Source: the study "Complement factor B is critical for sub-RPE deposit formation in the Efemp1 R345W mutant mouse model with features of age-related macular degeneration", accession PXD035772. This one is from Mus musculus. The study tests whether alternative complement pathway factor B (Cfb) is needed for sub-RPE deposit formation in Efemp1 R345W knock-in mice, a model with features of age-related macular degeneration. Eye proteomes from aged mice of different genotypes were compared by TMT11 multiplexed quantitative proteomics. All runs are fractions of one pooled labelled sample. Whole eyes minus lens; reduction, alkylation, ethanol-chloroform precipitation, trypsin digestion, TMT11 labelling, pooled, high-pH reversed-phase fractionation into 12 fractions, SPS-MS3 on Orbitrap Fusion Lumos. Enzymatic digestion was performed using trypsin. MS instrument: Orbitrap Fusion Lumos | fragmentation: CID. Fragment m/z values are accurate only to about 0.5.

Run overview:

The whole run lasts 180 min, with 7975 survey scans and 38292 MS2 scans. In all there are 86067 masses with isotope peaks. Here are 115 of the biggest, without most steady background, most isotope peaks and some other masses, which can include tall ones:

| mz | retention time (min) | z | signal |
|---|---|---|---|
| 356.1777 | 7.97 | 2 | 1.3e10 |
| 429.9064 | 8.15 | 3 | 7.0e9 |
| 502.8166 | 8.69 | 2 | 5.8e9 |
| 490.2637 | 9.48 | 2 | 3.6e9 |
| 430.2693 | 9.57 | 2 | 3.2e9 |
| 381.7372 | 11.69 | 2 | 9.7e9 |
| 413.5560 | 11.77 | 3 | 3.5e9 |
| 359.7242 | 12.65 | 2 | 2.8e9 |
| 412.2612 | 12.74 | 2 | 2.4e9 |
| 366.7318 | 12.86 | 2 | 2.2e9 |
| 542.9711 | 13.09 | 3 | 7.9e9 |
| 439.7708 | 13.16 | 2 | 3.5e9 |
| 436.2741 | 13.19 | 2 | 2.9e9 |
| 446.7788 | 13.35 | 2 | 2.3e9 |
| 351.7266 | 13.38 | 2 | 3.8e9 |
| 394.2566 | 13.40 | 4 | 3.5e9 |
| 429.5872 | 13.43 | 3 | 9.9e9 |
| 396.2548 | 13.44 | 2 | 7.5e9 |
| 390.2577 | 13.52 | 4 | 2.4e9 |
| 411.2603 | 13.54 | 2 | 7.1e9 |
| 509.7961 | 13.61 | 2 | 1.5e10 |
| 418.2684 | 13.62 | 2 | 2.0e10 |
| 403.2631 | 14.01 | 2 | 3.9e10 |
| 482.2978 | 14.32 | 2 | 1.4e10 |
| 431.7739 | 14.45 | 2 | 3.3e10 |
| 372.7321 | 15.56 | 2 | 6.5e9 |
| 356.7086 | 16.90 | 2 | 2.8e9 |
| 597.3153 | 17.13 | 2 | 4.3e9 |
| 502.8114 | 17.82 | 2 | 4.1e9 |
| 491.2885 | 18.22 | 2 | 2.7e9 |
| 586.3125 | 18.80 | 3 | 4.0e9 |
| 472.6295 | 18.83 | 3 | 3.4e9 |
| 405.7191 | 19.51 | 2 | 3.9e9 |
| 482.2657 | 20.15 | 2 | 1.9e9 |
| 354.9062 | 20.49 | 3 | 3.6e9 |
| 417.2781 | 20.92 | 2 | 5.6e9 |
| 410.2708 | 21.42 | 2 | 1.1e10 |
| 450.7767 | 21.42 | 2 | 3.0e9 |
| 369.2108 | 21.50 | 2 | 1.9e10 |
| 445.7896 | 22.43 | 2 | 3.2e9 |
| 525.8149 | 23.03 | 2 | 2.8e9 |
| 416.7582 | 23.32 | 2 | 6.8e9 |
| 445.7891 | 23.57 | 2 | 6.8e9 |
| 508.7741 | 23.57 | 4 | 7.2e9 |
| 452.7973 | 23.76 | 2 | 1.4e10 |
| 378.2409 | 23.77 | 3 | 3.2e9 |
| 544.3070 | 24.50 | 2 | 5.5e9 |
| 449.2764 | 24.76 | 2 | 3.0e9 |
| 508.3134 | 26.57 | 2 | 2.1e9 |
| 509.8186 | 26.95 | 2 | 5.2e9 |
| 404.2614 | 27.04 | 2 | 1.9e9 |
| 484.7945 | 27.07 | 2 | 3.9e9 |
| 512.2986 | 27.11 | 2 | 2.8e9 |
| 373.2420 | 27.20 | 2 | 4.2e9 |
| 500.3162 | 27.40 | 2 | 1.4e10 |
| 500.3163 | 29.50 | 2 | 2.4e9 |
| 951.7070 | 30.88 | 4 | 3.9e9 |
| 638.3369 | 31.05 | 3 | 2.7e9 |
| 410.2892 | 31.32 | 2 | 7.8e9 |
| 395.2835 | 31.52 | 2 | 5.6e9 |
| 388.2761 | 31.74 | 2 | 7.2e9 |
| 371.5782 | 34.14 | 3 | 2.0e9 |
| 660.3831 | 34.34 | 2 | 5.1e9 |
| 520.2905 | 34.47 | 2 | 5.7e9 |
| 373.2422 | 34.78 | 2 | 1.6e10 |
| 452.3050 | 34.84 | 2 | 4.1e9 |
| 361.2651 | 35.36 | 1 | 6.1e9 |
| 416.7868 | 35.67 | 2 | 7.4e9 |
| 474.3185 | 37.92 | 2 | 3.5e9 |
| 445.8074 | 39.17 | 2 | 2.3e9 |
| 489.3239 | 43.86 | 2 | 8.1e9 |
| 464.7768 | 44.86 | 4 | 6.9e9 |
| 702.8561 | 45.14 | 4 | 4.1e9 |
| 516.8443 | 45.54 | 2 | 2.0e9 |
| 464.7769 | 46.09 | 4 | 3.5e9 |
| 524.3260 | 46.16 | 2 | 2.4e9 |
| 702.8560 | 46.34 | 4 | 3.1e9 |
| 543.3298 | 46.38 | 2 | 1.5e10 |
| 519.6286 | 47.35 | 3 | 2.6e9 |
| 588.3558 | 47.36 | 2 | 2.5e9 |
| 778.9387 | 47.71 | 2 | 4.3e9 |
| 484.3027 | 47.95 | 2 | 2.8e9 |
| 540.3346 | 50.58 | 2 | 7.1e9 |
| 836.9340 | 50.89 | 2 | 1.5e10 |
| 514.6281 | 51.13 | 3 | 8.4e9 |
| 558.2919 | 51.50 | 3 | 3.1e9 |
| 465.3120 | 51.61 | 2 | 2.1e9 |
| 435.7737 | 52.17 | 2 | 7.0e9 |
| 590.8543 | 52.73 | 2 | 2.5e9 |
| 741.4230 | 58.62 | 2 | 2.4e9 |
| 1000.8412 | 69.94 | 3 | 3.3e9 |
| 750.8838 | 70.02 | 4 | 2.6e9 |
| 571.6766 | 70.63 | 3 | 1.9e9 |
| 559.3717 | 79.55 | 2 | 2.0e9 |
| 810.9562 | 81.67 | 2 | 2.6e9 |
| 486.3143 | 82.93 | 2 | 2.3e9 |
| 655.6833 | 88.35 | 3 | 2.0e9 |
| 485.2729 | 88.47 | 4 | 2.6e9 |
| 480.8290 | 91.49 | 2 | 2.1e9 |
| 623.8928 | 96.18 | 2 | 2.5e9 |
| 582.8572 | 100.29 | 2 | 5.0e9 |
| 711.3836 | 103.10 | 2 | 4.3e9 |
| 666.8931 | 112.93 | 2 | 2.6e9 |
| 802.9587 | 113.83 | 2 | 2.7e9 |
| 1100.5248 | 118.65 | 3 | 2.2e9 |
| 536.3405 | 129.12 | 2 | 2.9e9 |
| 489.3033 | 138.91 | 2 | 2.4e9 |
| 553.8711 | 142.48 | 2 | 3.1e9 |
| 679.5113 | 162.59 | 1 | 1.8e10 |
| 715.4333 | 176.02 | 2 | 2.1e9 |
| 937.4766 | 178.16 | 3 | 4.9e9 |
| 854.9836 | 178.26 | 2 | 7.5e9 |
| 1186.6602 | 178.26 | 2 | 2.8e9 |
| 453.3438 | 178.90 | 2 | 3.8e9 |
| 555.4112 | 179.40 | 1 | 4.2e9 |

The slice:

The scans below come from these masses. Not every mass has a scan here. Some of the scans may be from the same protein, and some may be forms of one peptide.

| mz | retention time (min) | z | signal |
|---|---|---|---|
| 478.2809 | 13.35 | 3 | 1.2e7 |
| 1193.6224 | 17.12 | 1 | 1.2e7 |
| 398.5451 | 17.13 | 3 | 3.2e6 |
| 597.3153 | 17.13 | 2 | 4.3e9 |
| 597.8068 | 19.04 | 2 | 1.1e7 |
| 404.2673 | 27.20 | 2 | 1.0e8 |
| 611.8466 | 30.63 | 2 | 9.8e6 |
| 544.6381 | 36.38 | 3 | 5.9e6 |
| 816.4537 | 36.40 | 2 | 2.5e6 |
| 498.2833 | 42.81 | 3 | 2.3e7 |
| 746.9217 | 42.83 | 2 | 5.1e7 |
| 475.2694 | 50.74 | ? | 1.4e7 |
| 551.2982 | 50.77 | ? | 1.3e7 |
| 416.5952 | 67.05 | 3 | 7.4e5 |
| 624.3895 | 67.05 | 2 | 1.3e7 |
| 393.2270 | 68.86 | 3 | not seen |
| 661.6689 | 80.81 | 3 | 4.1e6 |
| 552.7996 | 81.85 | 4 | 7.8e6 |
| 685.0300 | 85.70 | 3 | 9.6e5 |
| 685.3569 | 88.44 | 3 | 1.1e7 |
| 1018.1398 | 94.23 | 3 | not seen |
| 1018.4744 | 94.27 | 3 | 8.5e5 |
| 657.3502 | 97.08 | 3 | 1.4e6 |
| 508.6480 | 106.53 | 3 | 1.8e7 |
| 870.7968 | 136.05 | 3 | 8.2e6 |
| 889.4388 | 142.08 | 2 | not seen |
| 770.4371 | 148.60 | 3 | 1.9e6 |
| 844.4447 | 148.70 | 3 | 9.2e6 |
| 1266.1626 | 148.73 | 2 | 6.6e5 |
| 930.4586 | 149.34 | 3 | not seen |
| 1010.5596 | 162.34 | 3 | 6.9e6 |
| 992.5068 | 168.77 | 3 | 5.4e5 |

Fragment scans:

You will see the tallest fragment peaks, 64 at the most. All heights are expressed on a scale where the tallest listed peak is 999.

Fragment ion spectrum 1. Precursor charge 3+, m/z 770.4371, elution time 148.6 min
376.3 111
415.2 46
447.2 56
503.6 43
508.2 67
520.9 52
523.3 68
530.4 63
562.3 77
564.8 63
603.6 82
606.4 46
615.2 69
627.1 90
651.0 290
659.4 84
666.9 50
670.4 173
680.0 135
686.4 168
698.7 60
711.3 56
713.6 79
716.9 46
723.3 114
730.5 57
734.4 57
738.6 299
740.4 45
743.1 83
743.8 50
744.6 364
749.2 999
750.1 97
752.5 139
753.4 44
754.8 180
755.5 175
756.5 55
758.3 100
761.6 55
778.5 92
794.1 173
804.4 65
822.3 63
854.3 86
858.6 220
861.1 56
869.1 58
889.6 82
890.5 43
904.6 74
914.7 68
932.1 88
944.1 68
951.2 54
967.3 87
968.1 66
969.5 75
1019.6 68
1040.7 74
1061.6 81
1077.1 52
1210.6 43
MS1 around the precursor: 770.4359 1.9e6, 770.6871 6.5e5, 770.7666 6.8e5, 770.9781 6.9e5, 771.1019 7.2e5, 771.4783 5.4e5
Assignments:
y_1 376.3
y_2 447.2
y_4 723.3
b_8 2+ 680.0
b_9 2+ 744.6
b_10 2+ 794.1
b_12 2+ 932.1
y_5-H2O 804.4
b_11 2+ or a_4 858.6
Potential peptides:
- [+229.1629]-K[+229.1629]LEGELTEEVEM[+15.9949]AK[+229.1629]	fair, 75%
Protein: Structural maintenance of chromosomes protein 1A (Smc1a, Q9CU62), if the peptide is right

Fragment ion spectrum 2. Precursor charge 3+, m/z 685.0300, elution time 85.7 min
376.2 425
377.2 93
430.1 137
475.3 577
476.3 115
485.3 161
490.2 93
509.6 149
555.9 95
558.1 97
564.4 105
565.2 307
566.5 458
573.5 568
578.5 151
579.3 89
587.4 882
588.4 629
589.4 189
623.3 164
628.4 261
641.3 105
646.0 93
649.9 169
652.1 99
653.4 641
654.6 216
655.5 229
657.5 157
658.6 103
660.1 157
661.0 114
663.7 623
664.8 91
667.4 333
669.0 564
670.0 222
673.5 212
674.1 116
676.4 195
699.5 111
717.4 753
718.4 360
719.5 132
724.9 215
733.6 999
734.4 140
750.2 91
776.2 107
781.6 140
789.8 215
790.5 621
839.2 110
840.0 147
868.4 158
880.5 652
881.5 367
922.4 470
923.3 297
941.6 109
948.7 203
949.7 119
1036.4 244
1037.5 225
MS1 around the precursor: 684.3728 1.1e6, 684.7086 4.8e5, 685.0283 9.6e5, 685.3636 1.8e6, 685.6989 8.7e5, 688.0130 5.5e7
Assignments:
y_1 376.2
y_2 475.3
y_3 588.4
y_4 717.4
y_5 880.5
y_7 2+ 566.5
b_6 922.4
b_7 1036.4
b_8 2+ 587.4
b_9 2+ 669.0
b_10 2+ 733.6
b_11 2+ 789.8
y_4-H2O 699.5
y_1 M+1 377.2
y_2 M+1 476.3
y_3 M+1 589.4
y_4 M+1 718.4
y_5 M+1 881.5
b_6 M+1 923.3
Potential peptides:
- [+229.1629]-TQYQGDNHYELVK[+229.1629]	firm, 99%
Protein: a variant or close relative of Odorant-binding protein 1a (Obp1a, Q9D3H2)

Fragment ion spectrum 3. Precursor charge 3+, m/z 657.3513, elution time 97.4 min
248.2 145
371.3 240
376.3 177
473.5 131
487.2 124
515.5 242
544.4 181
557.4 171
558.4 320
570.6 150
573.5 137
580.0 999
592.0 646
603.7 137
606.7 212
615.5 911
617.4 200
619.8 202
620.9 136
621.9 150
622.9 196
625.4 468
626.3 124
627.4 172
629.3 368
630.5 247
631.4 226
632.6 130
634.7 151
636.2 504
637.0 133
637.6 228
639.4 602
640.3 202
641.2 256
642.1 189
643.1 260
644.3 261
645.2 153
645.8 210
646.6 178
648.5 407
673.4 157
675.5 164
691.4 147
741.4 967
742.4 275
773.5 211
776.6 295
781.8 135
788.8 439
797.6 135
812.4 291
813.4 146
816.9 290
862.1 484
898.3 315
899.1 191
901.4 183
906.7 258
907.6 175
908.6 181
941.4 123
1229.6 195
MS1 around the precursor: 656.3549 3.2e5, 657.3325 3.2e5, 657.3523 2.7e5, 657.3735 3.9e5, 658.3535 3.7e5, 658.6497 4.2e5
Assignments:
y_5 573.5
y_7 741.4
y_7 2+ 371.3
y_8 812.4
y_9 941.4
b_3 557.4
b_5 773.5
b_6 901.4
b_8 2+ 580.0
b_9 1229.6
b_9 2+ 615.5
b_15 2+ 898.3
b_13-H2O 2+ 776.6
y_6 or b_4 644.3
y_7 M+1 742.4
y_8 M+1 813.4
Potential peptides:
- [+229.1629]-LTLSEQQEAPATAEPR	good, 90%
Protein: Rho GTPase-activating protein SYDE1 (Syde1, Q9DBZ9)

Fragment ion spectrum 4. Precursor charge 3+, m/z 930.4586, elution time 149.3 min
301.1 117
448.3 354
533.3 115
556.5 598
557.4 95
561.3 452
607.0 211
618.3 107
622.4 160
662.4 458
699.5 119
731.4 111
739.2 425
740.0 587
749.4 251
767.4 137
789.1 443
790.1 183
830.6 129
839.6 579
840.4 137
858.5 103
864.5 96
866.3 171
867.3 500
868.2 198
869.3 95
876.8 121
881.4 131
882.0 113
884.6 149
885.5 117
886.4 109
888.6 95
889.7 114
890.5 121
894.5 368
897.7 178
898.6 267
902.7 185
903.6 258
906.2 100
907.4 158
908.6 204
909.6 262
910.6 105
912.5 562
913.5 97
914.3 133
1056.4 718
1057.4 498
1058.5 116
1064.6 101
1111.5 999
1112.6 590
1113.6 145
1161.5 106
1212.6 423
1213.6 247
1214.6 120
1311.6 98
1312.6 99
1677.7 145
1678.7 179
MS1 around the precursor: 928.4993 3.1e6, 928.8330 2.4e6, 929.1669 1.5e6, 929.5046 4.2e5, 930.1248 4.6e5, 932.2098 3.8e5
Assignments:
y_10 1111.5
y_10 2+ 556.5
y_11 1212.6
y_11 2+ 607.0
y_12 1311.6
y_16 2+ 867.3
b_3 561.3
b_7 1056.4
b_11 2+ 739.2
b_12 2+ 789.1
b_13 1677.7
b_13 2+ 839.6
b_17 2+ 1064.6
b_6-H2O 907.4
b_13-H2O 2+ 830.6
a_3 533.3
b_7 M+1 1057.4
y_10 M+1 1112.6
y_11 M+1 1213.6
y_12 M+1 1312.6
b_13 M+1 1678.7
Potential peptides:
- [+229.1629]-SDEFGC[+57.0215]MPPQVVTPPQQSIQASR isolated at M+1	good, 90%
Protein: Basement membrane-specific heparan sulfate proteoglycan core protein (Hspg2, Q05793)

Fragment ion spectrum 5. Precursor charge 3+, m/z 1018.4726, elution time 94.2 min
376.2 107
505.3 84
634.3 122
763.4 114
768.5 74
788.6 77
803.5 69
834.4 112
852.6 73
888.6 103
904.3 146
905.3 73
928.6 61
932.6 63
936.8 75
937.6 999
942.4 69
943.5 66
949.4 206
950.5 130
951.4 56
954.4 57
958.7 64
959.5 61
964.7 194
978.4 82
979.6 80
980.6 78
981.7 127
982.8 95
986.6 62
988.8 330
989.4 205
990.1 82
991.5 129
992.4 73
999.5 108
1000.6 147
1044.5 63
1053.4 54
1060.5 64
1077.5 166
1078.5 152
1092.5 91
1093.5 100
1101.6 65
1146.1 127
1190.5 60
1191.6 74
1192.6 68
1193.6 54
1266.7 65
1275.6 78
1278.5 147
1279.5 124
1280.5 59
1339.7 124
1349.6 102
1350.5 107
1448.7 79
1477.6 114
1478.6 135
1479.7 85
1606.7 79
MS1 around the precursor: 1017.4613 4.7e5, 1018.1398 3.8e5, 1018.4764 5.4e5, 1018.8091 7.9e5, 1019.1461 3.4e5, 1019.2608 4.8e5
Assignments:
y_1 376.2
y_2 505.3
y_3 634.3
y_4 763.4
y_5 834.4
y_6 949.4
y_7 1077.5
y_8 1190.5
y_12 2+ 788.6
y_13 2+ 852.6
b_6 992.4
b_7 1093.5
b_10 1350.5
b_11 1478.6
b_12 2+ 768.5
b_13 1606.7
b_16 2+ 988.8
b_19 2+ 1146.1
b_22 2+ 1339.7
y_7-NH3 1060.5
b_18-H2O 2+ 1101.6
y_6 M+1 950.5
b_11 M+1 1479.7
Potential peptides:
- [+229.1629]-C[+57.0215]EQEQ[+0.9840]STGEAQGAEQLQDAEEEK[+229.1629]	speculative, 25%
- [+229.1629]-C[+57.0215]EQEQSTGEAQ[+0.9840]GAEQLQDAEEEK[+229.1629]	speculative, 20%
- [+229.1629]-C[+57.0215]EQ[+0.9840]EQSTGEAQGAEQLQDAEEEK[+229.1629]	speculative, 20%
- [+229.1629]-C[+57.0215]EQEQSTGEAQGAEQLQDAEEEK[+229.1629] isolated at M+1	speculative, 15%
Protein: Thioredoxin-related transmembrane protein 4 (Tmx4, Q8C0L0), if the peptide is right

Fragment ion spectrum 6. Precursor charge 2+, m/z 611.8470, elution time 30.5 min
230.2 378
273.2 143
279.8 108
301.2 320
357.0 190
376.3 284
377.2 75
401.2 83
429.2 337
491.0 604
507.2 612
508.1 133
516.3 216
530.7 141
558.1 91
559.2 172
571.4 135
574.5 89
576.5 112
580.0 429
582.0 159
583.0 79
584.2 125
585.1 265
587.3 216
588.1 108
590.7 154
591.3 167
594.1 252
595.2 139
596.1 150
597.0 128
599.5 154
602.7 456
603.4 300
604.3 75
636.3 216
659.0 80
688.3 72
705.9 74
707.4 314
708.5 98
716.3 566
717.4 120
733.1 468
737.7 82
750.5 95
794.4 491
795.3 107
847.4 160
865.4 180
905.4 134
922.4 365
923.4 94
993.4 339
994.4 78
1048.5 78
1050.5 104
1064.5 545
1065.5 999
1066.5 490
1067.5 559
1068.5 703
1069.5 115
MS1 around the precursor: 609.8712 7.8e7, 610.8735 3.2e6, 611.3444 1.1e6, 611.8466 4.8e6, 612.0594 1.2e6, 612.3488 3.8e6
Assignments:
y_1 376.3
y_2 507.2
y_3 636.3
y_4 707.4
y_5 794.4
y_6 922.4
b_1 301.2
b_2 429.2
b_3 516.3
b_4 587.3
b_5 716.3
b_6 847.4
y_6-NH3 905.4
a_1 273.2
a_2 401.2
a_5 688.3
precursor-H2O 2+ 602.7
y_1 M+1 377.2
y_2 M+1 508.1
y_4 M+1 708.5
b_5 M+1 717.4
y_5 M+1 795.3
y_6 M+1 923.4
Potential peptides:
- [+229.1629]-AQSAEMK[+229.1629]	firm, 99%
Protein: Nonsense-mediated mRNA decay factor SMG9 (Smg9, Q9DB90)

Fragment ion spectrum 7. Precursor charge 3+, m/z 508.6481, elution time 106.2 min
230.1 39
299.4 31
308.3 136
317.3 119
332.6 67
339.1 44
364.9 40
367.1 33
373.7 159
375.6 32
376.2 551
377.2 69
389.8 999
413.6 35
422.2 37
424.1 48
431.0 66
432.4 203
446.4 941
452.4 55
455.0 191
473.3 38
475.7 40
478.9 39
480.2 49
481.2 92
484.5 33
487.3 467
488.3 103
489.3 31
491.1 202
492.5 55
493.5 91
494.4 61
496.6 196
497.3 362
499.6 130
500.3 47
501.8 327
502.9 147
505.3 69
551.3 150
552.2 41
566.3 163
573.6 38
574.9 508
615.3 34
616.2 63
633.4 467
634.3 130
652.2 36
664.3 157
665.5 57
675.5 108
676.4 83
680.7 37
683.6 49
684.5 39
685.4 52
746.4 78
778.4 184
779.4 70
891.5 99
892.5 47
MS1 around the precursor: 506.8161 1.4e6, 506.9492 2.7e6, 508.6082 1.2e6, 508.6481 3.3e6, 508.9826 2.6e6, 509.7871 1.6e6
Assignments:
y_1 376.2
y_2 505.3
y_3 633.4
y_3 2+ 317.3
y_4 746.4
y_4 2+ 373.7
y_6 2+ 487.3
b_1 367.1
b_2 480.2
b_3 551.3
b_4 664.3
b_5 778.4
b_5 2+ 389.8
b_6 891.5
b_6 2+ 446.4
b_8 2+ 574.9
y_3-H2O 615.3
y_1 M+1 377.2
b_3 M+1 552.2
y_3 M+1 634.3
b_4 M+1 665.5
b_5 M+1 779.4
b_6 M+1 892.5
Potential peptides:
- [+229.1629]-HLALNLQEK[+229.1629]	firm, 99%
Protein: Structural maintenance of chromosomes protein 1A (Smc1a, Q9CU62)

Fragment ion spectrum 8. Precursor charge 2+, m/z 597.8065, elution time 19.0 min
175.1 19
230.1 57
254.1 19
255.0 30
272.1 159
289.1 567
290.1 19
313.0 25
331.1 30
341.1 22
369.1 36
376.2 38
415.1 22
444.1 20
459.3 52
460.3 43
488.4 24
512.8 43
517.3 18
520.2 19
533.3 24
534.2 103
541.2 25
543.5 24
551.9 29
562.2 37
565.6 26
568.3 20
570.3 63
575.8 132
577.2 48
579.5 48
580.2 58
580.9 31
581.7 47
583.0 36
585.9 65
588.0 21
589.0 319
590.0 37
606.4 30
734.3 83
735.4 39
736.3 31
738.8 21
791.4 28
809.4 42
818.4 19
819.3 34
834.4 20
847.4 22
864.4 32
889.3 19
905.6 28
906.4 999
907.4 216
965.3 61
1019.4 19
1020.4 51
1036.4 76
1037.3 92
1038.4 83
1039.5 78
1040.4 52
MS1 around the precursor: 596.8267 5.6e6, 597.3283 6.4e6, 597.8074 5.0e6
Assignments:
y_1 175.1
y_2 289.1
y_7 864.4
b_1 331.1
b_2 459.3
b_3 606.4
b_4 734.3
b_5 791.4
b_6 906.4
b_7 1020.4
y_2-NH3 272.1
y_4-NH3 444.1
y_7-NH3 847.4
precursor-H2O 2+ 589.0
b_4 M+1 735.4
b_6 M+1 907.4
Potential peptides:
- [+229.1629]-TQFQGN[+0.9840]NR	firm, 98%
Protein: Odorant-binding protein 1a (Obp1a, Q9D3H2)

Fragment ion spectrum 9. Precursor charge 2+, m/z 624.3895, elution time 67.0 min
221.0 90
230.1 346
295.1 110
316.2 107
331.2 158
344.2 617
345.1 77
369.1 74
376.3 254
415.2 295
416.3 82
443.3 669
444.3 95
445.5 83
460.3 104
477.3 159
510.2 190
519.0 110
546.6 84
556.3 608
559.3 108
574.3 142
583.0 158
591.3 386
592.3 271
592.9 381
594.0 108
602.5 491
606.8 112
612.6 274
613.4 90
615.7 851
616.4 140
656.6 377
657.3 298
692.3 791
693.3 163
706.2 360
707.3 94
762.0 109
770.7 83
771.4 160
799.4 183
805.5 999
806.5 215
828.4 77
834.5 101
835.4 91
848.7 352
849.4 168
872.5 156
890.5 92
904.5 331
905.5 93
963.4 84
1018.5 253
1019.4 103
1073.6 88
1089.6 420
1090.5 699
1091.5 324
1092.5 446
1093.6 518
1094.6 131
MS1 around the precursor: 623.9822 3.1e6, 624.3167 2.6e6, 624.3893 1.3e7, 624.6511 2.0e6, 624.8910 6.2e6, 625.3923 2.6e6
Assignments:
y_1 376.3
y_2 477.3
y_3 591.3
y_4 692.3
y_5 805.5
y_6 904.5
b_1 344.2
b_2 443.3
b_3 556.3
b_5 771.4
b_6 872.5
y_2-NH3 460.3
y_3-NH3 574.3
a_1 316.2
a_2 415.2
precursor-H2O 2+ 615.7
b_2 M+1 444.3
y_4 M+1 693.3
y_5 M+1 806.5
y_6 M+1 905.5
Potential peptides:
- [+229.1629]-NVLTNTK[+229.1629]	firm, 99%
Protein: Perilipin-4 (Plin4, O88492)

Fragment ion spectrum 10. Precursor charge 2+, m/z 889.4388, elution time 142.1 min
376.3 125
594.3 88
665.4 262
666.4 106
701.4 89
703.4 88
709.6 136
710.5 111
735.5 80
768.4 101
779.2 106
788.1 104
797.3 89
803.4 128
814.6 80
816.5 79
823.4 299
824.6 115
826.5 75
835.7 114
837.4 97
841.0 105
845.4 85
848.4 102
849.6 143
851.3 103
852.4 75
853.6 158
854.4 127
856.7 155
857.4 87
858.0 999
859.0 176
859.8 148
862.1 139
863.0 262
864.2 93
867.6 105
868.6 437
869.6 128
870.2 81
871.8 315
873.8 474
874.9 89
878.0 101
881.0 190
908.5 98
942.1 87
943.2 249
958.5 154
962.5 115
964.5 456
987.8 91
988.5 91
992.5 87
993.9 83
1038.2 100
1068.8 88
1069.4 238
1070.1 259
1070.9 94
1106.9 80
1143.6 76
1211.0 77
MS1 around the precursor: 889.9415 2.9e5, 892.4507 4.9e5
Assignments: no assignments
Potential peptides: unassigned

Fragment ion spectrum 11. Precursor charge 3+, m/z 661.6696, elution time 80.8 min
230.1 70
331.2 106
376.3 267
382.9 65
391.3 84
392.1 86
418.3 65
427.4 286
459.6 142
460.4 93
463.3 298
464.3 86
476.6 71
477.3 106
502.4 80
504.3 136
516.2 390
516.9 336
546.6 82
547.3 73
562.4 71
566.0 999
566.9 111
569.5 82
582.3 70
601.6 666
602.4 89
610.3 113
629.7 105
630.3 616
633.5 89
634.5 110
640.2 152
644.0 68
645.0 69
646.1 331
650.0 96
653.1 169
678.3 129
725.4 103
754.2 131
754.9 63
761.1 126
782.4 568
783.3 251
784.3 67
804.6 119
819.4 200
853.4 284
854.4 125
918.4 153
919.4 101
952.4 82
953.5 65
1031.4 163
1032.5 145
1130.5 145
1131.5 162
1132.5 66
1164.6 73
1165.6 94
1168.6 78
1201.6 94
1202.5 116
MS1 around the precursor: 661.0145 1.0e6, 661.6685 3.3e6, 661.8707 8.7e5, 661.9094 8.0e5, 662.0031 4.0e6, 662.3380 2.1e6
Assignments:
y_1 376.3
y_2 463.3
y_3 610.3
y_4 725.4
y_5 782.4
y_6 853.4
y_6 2+ 427.4
y_7 952.4
y_7 2+ 476.6
b_1 331.2
b_6 918.4
b_7 1031.4
b_7 2+ 516.2
b_8 1130.5
b_8 2+ 566.0
b_9 1201.6
b_9 2+ 601.6
b_10 2+ 629.7
b_12 2+ 761.1
b_13 2+ 804.6
b_11-H2O 2+ 678.3
y_2 M+1 464.3
y_5 M+1 783.3
y_6 M+1 854.4
b_6 M+1 919.4
Potential peptides:
- [+229.1629]-TPSC[+57.0215]QDIVAGDM[+15.9949]SK[+229.1629]	firm, 99%
Protein: Lymphocyte-specific protein 1 (Lsp1, P19973)

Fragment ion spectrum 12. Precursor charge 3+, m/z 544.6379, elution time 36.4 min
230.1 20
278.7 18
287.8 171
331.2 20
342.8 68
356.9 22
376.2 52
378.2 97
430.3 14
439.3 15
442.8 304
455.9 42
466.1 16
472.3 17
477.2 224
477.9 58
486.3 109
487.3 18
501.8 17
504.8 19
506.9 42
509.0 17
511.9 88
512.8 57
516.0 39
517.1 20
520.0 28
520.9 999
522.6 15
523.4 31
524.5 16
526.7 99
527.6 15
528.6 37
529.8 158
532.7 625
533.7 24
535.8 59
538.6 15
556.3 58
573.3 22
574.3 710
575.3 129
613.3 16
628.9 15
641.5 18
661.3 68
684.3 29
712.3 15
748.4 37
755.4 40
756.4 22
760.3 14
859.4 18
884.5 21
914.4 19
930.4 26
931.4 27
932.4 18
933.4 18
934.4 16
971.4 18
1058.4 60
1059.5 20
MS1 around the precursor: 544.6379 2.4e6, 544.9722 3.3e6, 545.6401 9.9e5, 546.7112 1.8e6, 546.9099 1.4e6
Assignments:
y_1 376.2
y_2 477.2
y_3 574.3
y_3 2+ 287.8
y_4 661.3
y_4 2+ 331.2
y_5 748.4
b_5 684.3
b_6 755.4
b_6 2+ 378.2
b_7 884.5
b_7 2+ 442.8
b_8 971.4
b_8 2+ 486.3
b_9 1058.4
b_9 2+ 529.8
y_3-H2O 556.3
y_7-H2O 930.4
y_7-NH3 931.4
b_9-H2O 2+ 520.9
y_3 M+1 575.3
b_6 M+1 756.4
y_7-NH3 M+1 932.4
b_9 M+1 1059.5
Potential peptides:
- [+229.1629]-APSQAAESSPTK[+229.1629]	firm, 99%
Protein: RalBP1-associated Eps domain-containing protein 2 (Reps2, Q80XA6)

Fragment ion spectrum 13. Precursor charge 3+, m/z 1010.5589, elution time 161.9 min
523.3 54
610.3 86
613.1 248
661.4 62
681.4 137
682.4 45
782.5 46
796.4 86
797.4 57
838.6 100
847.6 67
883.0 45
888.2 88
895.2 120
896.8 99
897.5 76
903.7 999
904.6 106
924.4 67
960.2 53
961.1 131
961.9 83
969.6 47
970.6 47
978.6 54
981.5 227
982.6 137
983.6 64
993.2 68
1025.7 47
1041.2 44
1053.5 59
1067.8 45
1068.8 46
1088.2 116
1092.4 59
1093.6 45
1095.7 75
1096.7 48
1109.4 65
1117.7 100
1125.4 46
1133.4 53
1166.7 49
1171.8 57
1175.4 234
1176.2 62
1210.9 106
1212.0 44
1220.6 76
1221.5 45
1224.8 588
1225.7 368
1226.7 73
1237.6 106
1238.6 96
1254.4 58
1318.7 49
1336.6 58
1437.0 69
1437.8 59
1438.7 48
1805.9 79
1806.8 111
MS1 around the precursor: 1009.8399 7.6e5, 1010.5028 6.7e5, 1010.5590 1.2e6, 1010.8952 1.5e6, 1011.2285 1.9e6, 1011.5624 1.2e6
Assignments:
y_2 523.3
y_3 610.3
y_4 681.4
y_5 796.4
y_6 924.4
y_7 981.5
y_8 1109.4
y_9 1237.6
y_10 1336.6
y_15 1805.9
y_15 2+ 903.7
b_5 782.5
b_8 1095.7
b_9 1224.8
b_9 2+ 613.1
b_10 2+ 661.4
b_14 2+ 847.6
b_16 2+ 961.1
b_18 2+ 1053.5
b_19 2+ 1117.7
b_20 2+ 1175.4
b_21 2+ 1210.9
y_8-NH3 1092.4
y_9-NH3 1220.6
b_14-H2O 2+ 838.6
b_15-H2O 2+ 888.2
y_23 3+ or b_15 2+ 896.8
y_4 M+1 682.4
y_5 M+1 797.4
y_8-NH3 M+1 1093.6
b_8 M+1 1096.7
y_9-NH3 M+1 1221.5
b_9 M+1 1225.7
y_9 M+1 1238.6
Potential peptides:
- [+229.1629]-LRSPVISIEPPSSTVQQGQDASFK[+229.1629]	firm, 99%
Protein: Basement membrane-specific heparan sulfate proteoglycan core protein (Hspg2, Q05793)

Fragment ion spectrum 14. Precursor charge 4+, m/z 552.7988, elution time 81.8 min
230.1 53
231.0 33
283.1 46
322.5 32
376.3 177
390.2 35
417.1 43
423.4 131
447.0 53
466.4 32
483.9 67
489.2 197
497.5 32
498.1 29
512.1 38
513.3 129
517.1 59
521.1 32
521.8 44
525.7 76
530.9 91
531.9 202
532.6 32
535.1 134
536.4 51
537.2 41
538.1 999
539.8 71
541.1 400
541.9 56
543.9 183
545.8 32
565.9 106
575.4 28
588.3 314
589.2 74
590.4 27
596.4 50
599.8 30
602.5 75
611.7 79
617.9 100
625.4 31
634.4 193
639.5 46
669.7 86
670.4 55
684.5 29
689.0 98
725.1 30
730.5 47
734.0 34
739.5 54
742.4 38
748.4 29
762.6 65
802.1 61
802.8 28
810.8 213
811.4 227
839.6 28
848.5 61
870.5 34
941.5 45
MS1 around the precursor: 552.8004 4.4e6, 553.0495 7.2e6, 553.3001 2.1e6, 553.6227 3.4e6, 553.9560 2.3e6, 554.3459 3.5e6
Assignments:
y_1 376.3
y_2 513.3
y_7 2+ 565.9
y_8 2+ 634.4
y_8 3+ 423.4
y_9 2+ 669.7
y_10 2+ 734.0
y_12 2+ 810.8
y_12 3+ 541.1
b_1 390.2
b_2 489.2
b_3 588.3
b_5 742.4
b_6 870.5
b_7 941.5
b_8 2+ 539.8
b_9 2+ 575.4
b_10 2+ 639.5
b_11 2+ 689.0
b_12 2+ 739.5
b_13 2+ 848.5
b_3 M+1 589.2
Potential peptides:
- [+229.1629]-C[+57.0215]VVPGQAHAQVTW[+31.9898]HK[+229.1629]	good, 90%
Protein: Basement membrane-specific heparan sulfate proteoglycan core protein (Hspg2, Q05793)

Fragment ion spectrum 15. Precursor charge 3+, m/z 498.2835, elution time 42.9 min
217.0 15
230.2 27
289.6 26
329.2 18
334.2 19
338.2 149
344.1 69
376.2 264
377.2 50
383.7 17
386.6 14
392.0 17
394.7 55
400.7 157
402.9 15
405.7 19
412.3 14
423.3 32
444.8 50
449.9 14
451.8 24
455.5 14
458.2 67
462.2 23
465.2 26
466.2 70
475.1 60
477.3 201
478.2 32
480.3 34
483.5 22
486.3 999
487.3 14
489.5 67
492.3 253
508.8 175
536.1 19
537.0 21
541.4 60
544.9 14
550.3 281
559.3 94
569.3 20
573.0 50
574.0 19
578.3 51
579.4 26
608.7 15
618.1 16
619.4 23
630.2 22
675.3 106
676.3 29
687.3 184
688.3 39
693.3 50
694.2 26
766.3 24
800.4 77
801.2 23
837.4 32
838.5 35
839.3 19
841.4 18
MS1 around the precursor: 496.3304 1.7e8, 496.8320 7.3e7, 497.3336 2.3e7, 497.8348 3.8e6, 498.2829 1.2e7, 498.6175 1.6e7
Assignments:
y_1 376.2
y_2 477.3
y_3 578.3
y_3 2+ 289.6
y_4 693.3
b_5 630.2
b_6 687.3
b_7 800.4
b_7 2+ 400.7
b_8 2+ 458.2
b_9 2+ 508.8
b_10 2+ 559.3
y_4-H2O 675.3
b_10-H2O 2+ 550.3
precursor-H2O 3+ 492.3
y_1 M+1 377.2
y_2 M+1 478.2
y_3 M+1 579.4
y_4-H2O M+1 676.3
b_6 M+1 688.3
y_4 M+1 694.2
b_7 M+1 801.2
Potential peptides:
- [+229.1629]-GSAQGGLDTTK[+229.1629]	firm, 99%
Protein: Perilipin-4 (Plin4, O88492)

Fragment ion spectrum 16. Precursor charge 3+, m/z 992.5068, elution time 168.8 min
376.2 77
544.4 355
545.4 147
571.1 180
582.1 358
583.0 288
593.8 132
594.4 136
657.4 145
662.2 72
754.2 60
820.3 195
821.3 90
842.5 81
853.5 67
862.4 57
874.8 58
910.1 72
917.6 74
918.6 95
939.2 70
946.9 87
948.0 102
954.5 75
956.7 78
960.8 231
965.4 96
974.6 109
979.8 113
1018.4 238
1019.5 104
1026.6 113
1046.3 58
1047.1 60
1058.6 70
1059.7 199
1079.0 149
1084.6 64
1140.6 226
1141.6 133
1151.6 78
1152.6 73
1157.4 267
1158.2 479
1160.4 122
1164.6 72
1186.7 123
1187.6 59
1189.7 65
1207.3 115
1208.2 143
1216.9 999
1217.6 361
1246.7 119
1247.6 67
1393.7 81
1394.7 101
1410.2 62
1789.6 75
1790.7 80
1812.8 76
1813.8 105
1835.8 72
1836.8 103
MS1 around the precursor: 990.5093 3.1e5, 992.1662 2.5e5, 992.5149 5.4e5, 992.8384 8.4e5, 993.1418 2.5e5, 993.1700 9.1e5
Assignments:
y_1 376.2
y_3 544.4
y_4 657.4
y_6 842.5
y_8 1026.6
y_10 1140.6
y_10 2+ 571.1
y_16 2+ 979.8
y_18 2+ 1079.0
b_6 820.3
b_7 917.6
b_8 1018.4
b_13 2+ 862.4
b_14 1835.8
b_14 2+ 918.6
b_15 2+ 946.9
b_20 2+ 1160.4
b_21 2+ 1216.9
b_18-H2O 2+ 1058.6
y_3 M+1 545.4
b_6 M+1 821.3
b_8 M+1 1019.5
y_10 M+1 1141.6
Potential peptides:
- [+229.1629]-C[+57.0215]SATGNPTPM[+15.9949]LEW[+31.9898]IGGPSGQLPAK[+229.1629]	speculative, 25%
- [+229.1629]-C[+57.0215]SATGNPTP[+15.9949]MLEW[+31.9898]IGGPSGQLPAK[+229.1629]	speculative, 10%
These differ only in where the modification sits.
Protein: Basement membrane-specific heparan sulfate proteoglycan core protein (Hspg2, Q05793), if the peptide is right

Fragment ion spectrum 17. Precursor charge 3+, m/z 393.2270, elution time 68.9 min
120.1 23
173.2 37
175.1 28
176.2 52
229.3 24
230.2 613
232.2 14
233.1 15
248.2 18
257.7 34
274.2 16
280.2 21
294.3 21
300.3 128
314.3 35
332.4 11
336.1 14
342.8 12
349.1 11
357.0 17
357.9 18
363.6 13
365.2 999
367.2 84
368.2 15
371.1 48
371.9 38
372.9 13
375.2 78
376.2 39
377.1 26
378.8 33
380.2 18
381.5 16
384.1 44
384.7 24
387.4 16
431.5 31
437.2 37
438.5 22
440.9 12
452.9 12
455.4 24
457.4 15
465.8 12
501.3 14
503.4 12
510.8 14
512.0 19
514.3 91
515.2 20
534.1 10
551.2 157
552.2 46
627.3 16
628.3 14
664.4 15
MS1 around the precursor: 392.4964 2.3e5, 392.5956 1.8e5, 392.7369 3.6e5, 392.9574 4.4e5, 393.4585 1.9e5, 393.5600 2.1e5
Assignments:
y_1 175.1
y_3 437.2
y_4 551.2
b_1 367.2
b_2 514.3
b_2 2+ 257.7
b_3 2+ 314.3
b_4 2+ 371.1
immonium F 120.1
b_1 M+1 368.2
b_2 M+1 515.2
y_4 M+1 552.2
Potential peptides:
- [+229.1629]-HFINYVR	good, 90%
Protein: E3 ubiquitin-protein ligase UBR3 (Ubr3, Q5U430)

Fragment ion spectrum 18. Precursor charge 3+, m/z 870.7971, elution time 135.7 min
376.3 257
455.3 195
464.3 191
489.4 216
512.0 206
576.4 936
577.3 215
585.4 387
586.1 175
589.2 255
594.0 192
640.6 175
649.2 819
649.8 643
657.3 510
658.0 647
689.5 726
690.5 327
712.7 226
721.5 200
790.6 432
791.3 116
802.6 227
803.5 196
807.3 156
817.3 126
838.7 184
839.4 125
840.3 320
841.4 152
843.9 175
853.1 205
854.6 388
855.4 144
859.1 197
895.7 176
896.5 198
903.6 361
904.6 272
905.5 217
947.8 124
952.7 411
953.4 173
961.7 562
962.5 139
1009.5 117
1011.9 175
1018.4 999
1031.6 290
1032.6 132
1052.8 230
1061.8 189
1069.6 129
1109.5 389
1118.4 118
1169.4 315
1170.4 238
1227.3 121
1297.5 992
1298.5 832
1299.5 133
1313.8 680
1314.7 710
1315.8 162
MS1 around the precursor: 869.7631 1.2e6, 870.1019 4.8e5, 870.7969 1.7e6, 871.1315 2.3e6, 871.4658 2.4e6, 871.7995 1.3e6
Assignments:
y_1 376.3
y_2 489.4
y_3 576.4
y_4 689.5
y_5 802.6
y_6 903.6
y_7 1031.6
y_10 1313.8
y_10 2+ 657.3
y_11 2+ 721.5
y_18 2+ 1069.6
b_3 589.2
b_6 840.3
b_7 2+ 464.3
b_9 1169.4
b_9 2+ 585.4
b_10 1297.5
b_10 2+ 649.2
b_13 2+ 790.6
b_14 2+ 854.6
b_16 2+ 961.7
b_17 2+ 1018.4
b_18 2+ 1061.8
y_3 M+1 577.3
y_4 M+1 690.5
b_6 M+1 841.4
y_7 M+1 1032.6
b_9 M+1 1170.4
b_10 M+1 1298.5
Potential peptides:
- [+229.1629]-EDDGGHSLEQPGQQTLISLK[+229.1629]	firm, 99%
Protein: Lymphocyte-specific protein 1 (Lsp1, P19973)

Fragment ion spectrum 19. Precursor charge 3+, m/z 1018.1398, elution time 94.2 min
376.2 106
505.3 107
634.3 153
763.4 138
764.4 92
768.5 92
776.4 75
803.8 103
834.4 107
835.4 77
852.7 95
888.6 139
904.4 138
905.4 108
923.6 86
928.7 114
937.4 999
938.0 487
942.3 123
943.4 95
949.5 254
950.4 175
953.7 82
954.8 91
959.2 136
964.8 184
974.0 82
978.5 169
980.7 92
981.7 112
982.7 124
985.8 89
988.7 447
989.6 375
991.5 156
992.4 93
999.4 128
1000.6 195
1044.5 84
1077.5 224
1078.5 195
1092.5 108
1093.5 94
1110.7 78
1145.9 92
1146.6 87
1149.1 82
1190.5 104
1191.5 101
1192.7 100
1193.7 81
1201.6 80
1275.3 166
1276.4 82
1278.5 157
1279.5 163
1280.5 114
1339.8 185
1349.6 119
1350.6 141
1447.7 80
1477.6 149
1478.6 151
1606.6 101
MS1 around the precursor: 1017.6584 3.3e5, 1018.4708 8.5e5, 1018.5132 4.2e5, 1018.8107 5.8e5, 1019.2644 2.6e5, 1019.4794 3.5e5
Assignments:
y_1 376.2
y_2 505.3
y_3 634.3
y_4 763.4
y_5 834.4
y_6 949.5
y_7 1077.5
y_8 1190.5
y_10 1447.7
y_13 2+ 852.7
b_4 776.4
b_5 904.4
b_6 991.5
b_7 1092.5
b_9 1278.5
b_10 1349.6
b_11 1477.6
b_16 2+ 988.7
y_6 M+1 950.4
b_6 M+1 992.4
b_7 M+1 1093.5
b_11 M+1 1478.6
Potential peptides:
- [+229.1629]-C[+57.0215]EQEQSTGEAQGAEQLQDAEEEK[+229.1629]	firm, 99%
Protein: Thioredoxin-related transmembrane protein 4 (Tmx4, Q8C0L0)

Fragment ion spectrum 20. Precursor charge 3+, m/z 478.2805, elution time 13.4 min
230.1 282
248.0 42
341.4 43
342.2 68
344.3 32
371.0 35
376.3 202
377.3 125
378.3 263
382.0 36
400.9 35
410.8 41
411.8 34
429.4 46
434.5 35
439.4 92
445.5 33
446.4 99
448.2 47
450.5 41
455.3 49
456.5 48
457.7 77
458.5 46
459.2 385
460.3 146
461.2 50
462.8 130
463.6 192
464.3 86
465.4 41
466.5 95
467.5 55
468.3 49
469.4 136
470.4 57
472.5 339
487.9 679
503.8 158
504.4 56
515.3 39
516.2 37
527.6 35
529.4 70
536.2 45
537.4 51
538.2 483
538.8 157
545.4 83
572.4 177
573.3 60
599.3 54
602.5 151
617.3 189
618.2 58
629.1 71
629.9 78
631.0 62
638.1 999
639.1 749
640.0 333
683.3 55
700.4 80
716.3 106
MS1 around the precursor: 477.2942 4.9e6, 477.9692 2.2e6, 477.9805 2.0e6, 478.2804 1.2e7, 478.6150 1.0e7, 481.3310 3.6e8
Assignments:
y_1 376.3
y_7 2+ 487.9
y_8 2+ 545.4
b_1 344.3
b_4 617.3
b_5 716.3
y_3-NH3 572.4
b_2 or y_6 2+ 459.2
precursor-H2O 3+ 472.5
y_3-NH3 M+1 573.3
b_4 M+1 618.2
Potential peptides:
- [+229.1629]-NDGTVQGRK[+229.1629]	firm, 99%
Protein: Dynactin subunit 1 (Dctn1, O08788)

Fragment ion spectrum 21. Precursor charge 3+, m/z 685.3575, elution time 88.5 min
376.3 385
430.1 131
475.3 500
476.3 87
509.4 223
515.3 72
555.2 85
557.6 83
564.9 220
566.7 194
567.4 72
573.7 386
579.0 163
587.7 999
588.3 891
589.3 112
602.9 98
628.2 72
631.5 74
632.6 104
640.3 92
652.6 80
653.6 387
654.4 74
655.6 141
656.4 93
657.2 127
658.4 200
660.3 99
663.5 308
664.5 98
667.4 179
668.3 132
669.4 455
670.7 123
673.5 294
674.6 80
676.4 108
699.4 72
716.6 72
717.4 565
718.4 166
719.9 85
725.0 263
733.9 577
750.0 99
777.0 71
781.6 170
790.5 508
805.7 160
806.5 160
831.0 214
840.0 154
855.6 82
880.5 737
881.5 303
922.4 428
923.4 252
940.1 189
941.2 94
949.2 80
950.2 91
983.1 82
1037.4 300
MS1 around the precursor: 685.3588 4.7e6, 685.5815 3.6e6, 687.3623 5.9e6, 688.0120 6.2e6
Relative to scan 2, the neutral mass is about 0.98 Da heavier. Recurring here: that scan's b_9 2+, b_10 2+, y_1, y_2, y_3, y_4, y_5 and y_7 2+.
Assignments:
y_1 376.3
y_2 475.3
y_3 588.3
y_4 717.4
y_5 880.5
y_6 2+ 509.4
y_7 2+ 566.7
b_6 922.4
b_7 1037.4
b_8 2+ 587.7
b_9 2+ 669.4
b_10 2+ 733.9
b_11 2+ 790.5
b_12 2+ 840.0
y_4-H2O 699.4
b_9-H2O 2+ 660.3
b_10-H2O 2+ 725.0
b_12-H2O 2+ 831.0
y_2 M+1 476.3
y_3 M+1 589.3
y_4 M+1 718.4
y_5 M+1 881.5
b_6 M+1 923.4
Potential peptides:
- [+229.1629]-TQYQGDN[+0.9840]HYELVK[+229.1629]	fair, 70%
- [+229.1629]-TQ[+0.9840]YQGDNHYELVK[+229.1629]	speculative, 15%
- [+229.1629]-TQYQ[+0.9840]GDNHYELVK[+229.1629]	speculative, 10%
These differ only in where the modification sits.
Protein: a variant or close relative of Odorant-binding protein 1a (Obp1a, Q9D3H2)

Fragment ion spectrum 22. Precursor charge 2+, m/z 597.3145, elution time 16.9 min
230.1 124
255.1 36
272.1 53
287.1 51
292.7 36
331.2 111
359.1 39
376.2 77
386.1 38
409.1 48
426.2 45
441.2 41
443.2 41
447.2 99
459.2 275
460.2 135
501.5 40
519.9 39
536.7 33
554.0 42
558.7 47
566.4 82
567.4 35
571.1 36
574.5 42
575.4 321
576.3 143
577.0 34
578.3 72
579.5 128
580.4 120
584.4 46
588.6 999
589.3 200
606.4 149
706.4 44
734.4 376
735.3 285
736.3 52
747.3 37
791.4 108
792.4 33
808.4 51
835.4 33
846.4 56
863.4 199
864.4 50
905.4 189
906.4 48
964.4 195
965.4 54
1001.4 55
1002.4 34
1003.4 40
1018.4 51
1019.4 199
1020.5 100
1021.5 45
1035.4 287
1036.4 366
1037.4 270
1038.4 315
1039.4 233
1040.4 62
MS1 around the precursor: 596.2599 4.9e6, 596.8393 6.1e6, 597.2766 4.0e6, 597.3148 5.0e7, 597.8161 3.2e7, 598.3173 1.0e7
Relative to scan 8, the neutral mass is about 0.98 Da lighter. Shared peaks include that scan's b_1, b_2, b_3, b_4 and b_5.
Assignments:
y_4 460.2
y_6 735.3
y_7 863.4
b_1 331.2
b_2 459.2
b_3 606.4
b_4 734.4
b_5 791.4
b_6 905.4
b_7 1019.4
y_2-NH3 272.1
y_3-NH3 386.1
y_4-NH3 443.2
y_7-NH3 846.4
b_2-H2O 441.2
b_7-H2O 1001.4
a_3 578.3
a_4 706.4
precursor-H2O 2+ 588.6
y_6 M+1 736.3
b_5 M+1 792.4
y_7 M+1 864.4
b_6 M+1 906.4
b_7 M+1 1020.5
Potential peptides:
- [+229.1629]-TQFQGNNR	firm, 99%
Protein: Odorant-binding protein 1a (Obp1a, Q9D3H2)

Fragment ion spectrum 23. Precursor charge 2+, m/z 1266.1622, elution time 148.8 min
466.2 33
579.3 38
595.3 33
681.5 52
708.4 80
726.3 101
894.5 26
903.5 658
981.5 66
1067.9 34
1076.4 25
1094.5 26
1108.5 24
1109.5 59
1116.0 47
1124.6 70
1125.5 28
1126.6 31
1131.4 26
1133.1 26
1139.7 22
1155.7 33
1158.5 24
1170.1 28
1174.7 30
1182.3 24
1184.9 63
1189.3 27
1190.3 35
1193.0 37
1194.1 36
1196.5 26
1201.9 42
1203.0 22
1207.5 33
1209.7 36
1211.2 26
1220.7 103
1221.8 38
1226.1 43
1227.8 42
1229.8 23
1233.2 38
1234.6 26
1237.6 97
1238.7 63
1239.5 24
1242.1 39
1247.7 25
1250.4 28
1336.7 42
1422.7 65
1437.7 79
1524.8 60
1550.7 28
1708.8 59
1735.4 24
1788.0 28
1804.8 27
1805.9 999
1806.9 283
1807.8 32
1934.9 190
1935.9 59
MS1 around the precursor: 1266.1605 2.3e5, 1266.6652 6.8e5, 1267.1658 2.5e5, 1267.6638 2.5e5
Relative to scan 13, this peptide measures about 498.35 Da lighter. The peaks in common include scan 13's y_4, y_7, y_8, y_9, y_10, y_15 and y_15 2+. Moved by the same mass: that scan's b_9 to 726.3 (b_7 here).
Assignments:
y_4 681.5
y_7 981.5
y_8 1109.5
y_9 1237.6
y_10 1336.7
y_11 1437.7
y_12 1524.8
y_14 1708.8
y_15 1805.9
y_15 2+ 903.5
y_16 1934.9
y_19 2+ 1124.6
b_7 726.3
b_11 1094.5
b_14 1422.7
b_15 1550.7
y_9-NH3 1220.7
b_5-H2O 466.2
b_6-H2O 579.3
b_7-H2O 708.4
y_9-NH3 M+1 1221.8
y_9 M+1 1238.7
y_15 M+1 1806.9
y_16 M+1 1935.9
Potential peptides:
- SPVISIEPPSSTVQQGQDASFK[+229.1629]	firm, 99%
Protein: Basement membrane-specific heparan sulfate proteoglycan core protein (Hspg2, Q05793)

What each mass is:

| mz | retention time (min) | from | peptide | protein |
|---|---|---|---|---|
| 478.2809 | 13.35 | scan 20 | [+229.1629]-NDGTVQGRK[+229.1629] | Dctn1 |
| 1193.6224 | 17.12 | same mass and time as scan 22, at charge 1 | [+229.1629]-TQFQGNNR | Obp1a |
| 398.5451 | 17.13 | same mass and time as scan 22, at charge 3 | [+229.1629]-TQFQGNNR | Obp1a |
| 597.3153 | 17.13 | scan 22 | [+229.1629]-TQFQGNNR | Obp1a |
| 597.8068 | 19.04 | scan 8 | [+229.1629]-TQFQGN[+0.9840]NR | Obp1a |
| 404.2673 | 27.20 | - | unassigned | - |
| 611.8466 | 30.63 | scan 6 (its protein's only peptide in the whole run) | [+229.1629]-AQSAEMK[+229.1629] | Smg9 (rests on one peptide) |
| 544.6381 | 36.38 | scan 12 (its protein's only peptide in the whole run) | [+229.1629]-APSQAAESSPTK[+229.1629] | Reps2 (rests on one peptide) |
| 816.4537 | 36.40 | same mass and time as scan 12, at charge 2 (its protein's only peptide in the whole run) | [+229.1629]-APSQAAESSPTK[+229.1629] | Reps2 (rests on one peptide) |
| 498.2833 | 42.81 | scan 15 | [+229.1629]-GSAQGGLDTTK[+229.1629] | Plin4 |
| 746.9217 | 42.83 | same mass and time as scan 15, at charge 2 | [+229.1629]-GSAQGGLDTTK[+229.1629] | Plin4 |
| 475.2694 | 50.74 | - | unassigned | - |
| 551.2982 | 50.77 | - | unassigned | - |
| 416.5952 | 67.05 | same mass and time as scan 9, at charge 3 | [+229.1629]-NVLTNTK[+229.1629] | Plin4 |
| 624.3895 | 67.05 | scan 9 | [+229.1629]-NVLTNTK[+229.1629] | Plin4 |
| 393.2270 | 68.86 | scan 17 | [+229.1629]-HFINYVR | Ubr3 |
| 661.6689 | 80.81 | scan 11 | [+229.1629]-TPSC[+57.0215]QDIVAGDM[+15.9949]SK[+229.1629] | Lsp1 |
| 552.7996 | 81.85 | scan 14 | [+229.1629]-C[+57.0215]VVPGQAHAQVTW[+31.9898]HK[+229.1629] | Hspg2 |
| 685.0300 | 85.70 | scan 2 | [+229.1629]-TQYQGDNHYELVK[+229.1629] | a variant or close relative of Obp1a |
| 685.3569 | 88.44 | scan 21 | [+229.1629]-TQYQGDN[+0.9840]HYELVK[+229.1629] (site uncertain) | a variant or close relative of Obp1a |
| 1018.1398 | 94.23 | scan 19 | [+229.1629]-C[+57.0215]EQEQSTGEAQGAEQLQDAEEEK[+229.1629] | Tmx4 |
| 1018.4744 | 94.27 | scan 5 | [+229.1629]-C[+57.0215]EQEQ[+0.9840]STGEAQGAEQLQDAEEEK[+229.1629] (only a guess) | Tmx4, if the peptide is right |
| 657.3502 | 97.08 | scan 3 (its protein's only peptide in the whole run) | [+229.1629]-LTLSEQQEAPATAEPR | Syde1 (rests on one peptide) |
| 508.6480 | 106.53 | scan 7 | [+229.1629]-HLALNLQEK[+229.1629] | Smc1a |
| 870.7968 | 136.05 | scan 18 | [+229.1629]-EDDGGHSLEQPGQQTLISLK[+229.1629] | Lsp1 |
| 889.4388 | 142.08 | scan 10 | unassigned | - |
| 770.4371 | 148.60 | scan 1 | [+229.1629]-K[+229.1629]LEGELTEEVEM[+15.9949]AK[+229.1629] (uncertain) | Smc1a, if the peptide is right |
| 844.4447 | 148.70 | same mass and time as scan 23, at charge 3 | SPVISIEPPSSTVQQGQDASFK[+229.1629] | Hspg2 |
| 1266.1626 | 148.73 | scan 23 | SPVISIEPPSSTVQQGQDASFK[+229.1629] | Hspg2 |
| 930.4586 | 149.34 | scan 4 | [+229.1629]-SDEFGC[+57.0215]MPPQVVTPPQQSIQASR isolated at M+1 | Hspg2 |
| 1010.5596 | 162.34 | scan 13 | [+229.1629]-LRSPVISIEPPSSTVQQGQDASFK[+229.1629] | Hspg2 |
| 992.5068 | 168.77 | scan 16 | [+229.1629]-C[+57.0215]SATGNPTPM[+15.9949]LEW[+31.9898]IGGPSGQLPAK[+229.1629] (only a guess) | Hspg2, if the peptide is right |

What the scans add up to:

- Scans 2, 8, 21 and 22: 2 peptides of Odorant-binding protein 1a (Obp1a, Q9D3H2) or of its close relatives.
- Scans 4, 13, 14 and 23: 4 peptides of Basement membrane-specific heparan sulfate proteoglycan core protein (Hspg2, Q05793). These scans cover residues 398-420, 2170-2184 and 2341-2364 of its 3707 residues. Scan 16 may belong here too.
- Scans 9 and 15: 2 peptides of Perilipin-4 (Plin4, O88492). These scans cover residues 158-164 and 741-751 of its 1403 residues.
- Scans 11 and 18: 2 peptides of Lymphocyte-specific protein 1 (Lsp1, P19973). These scans cover residues 57-76 and 271-284 of its 330 residues.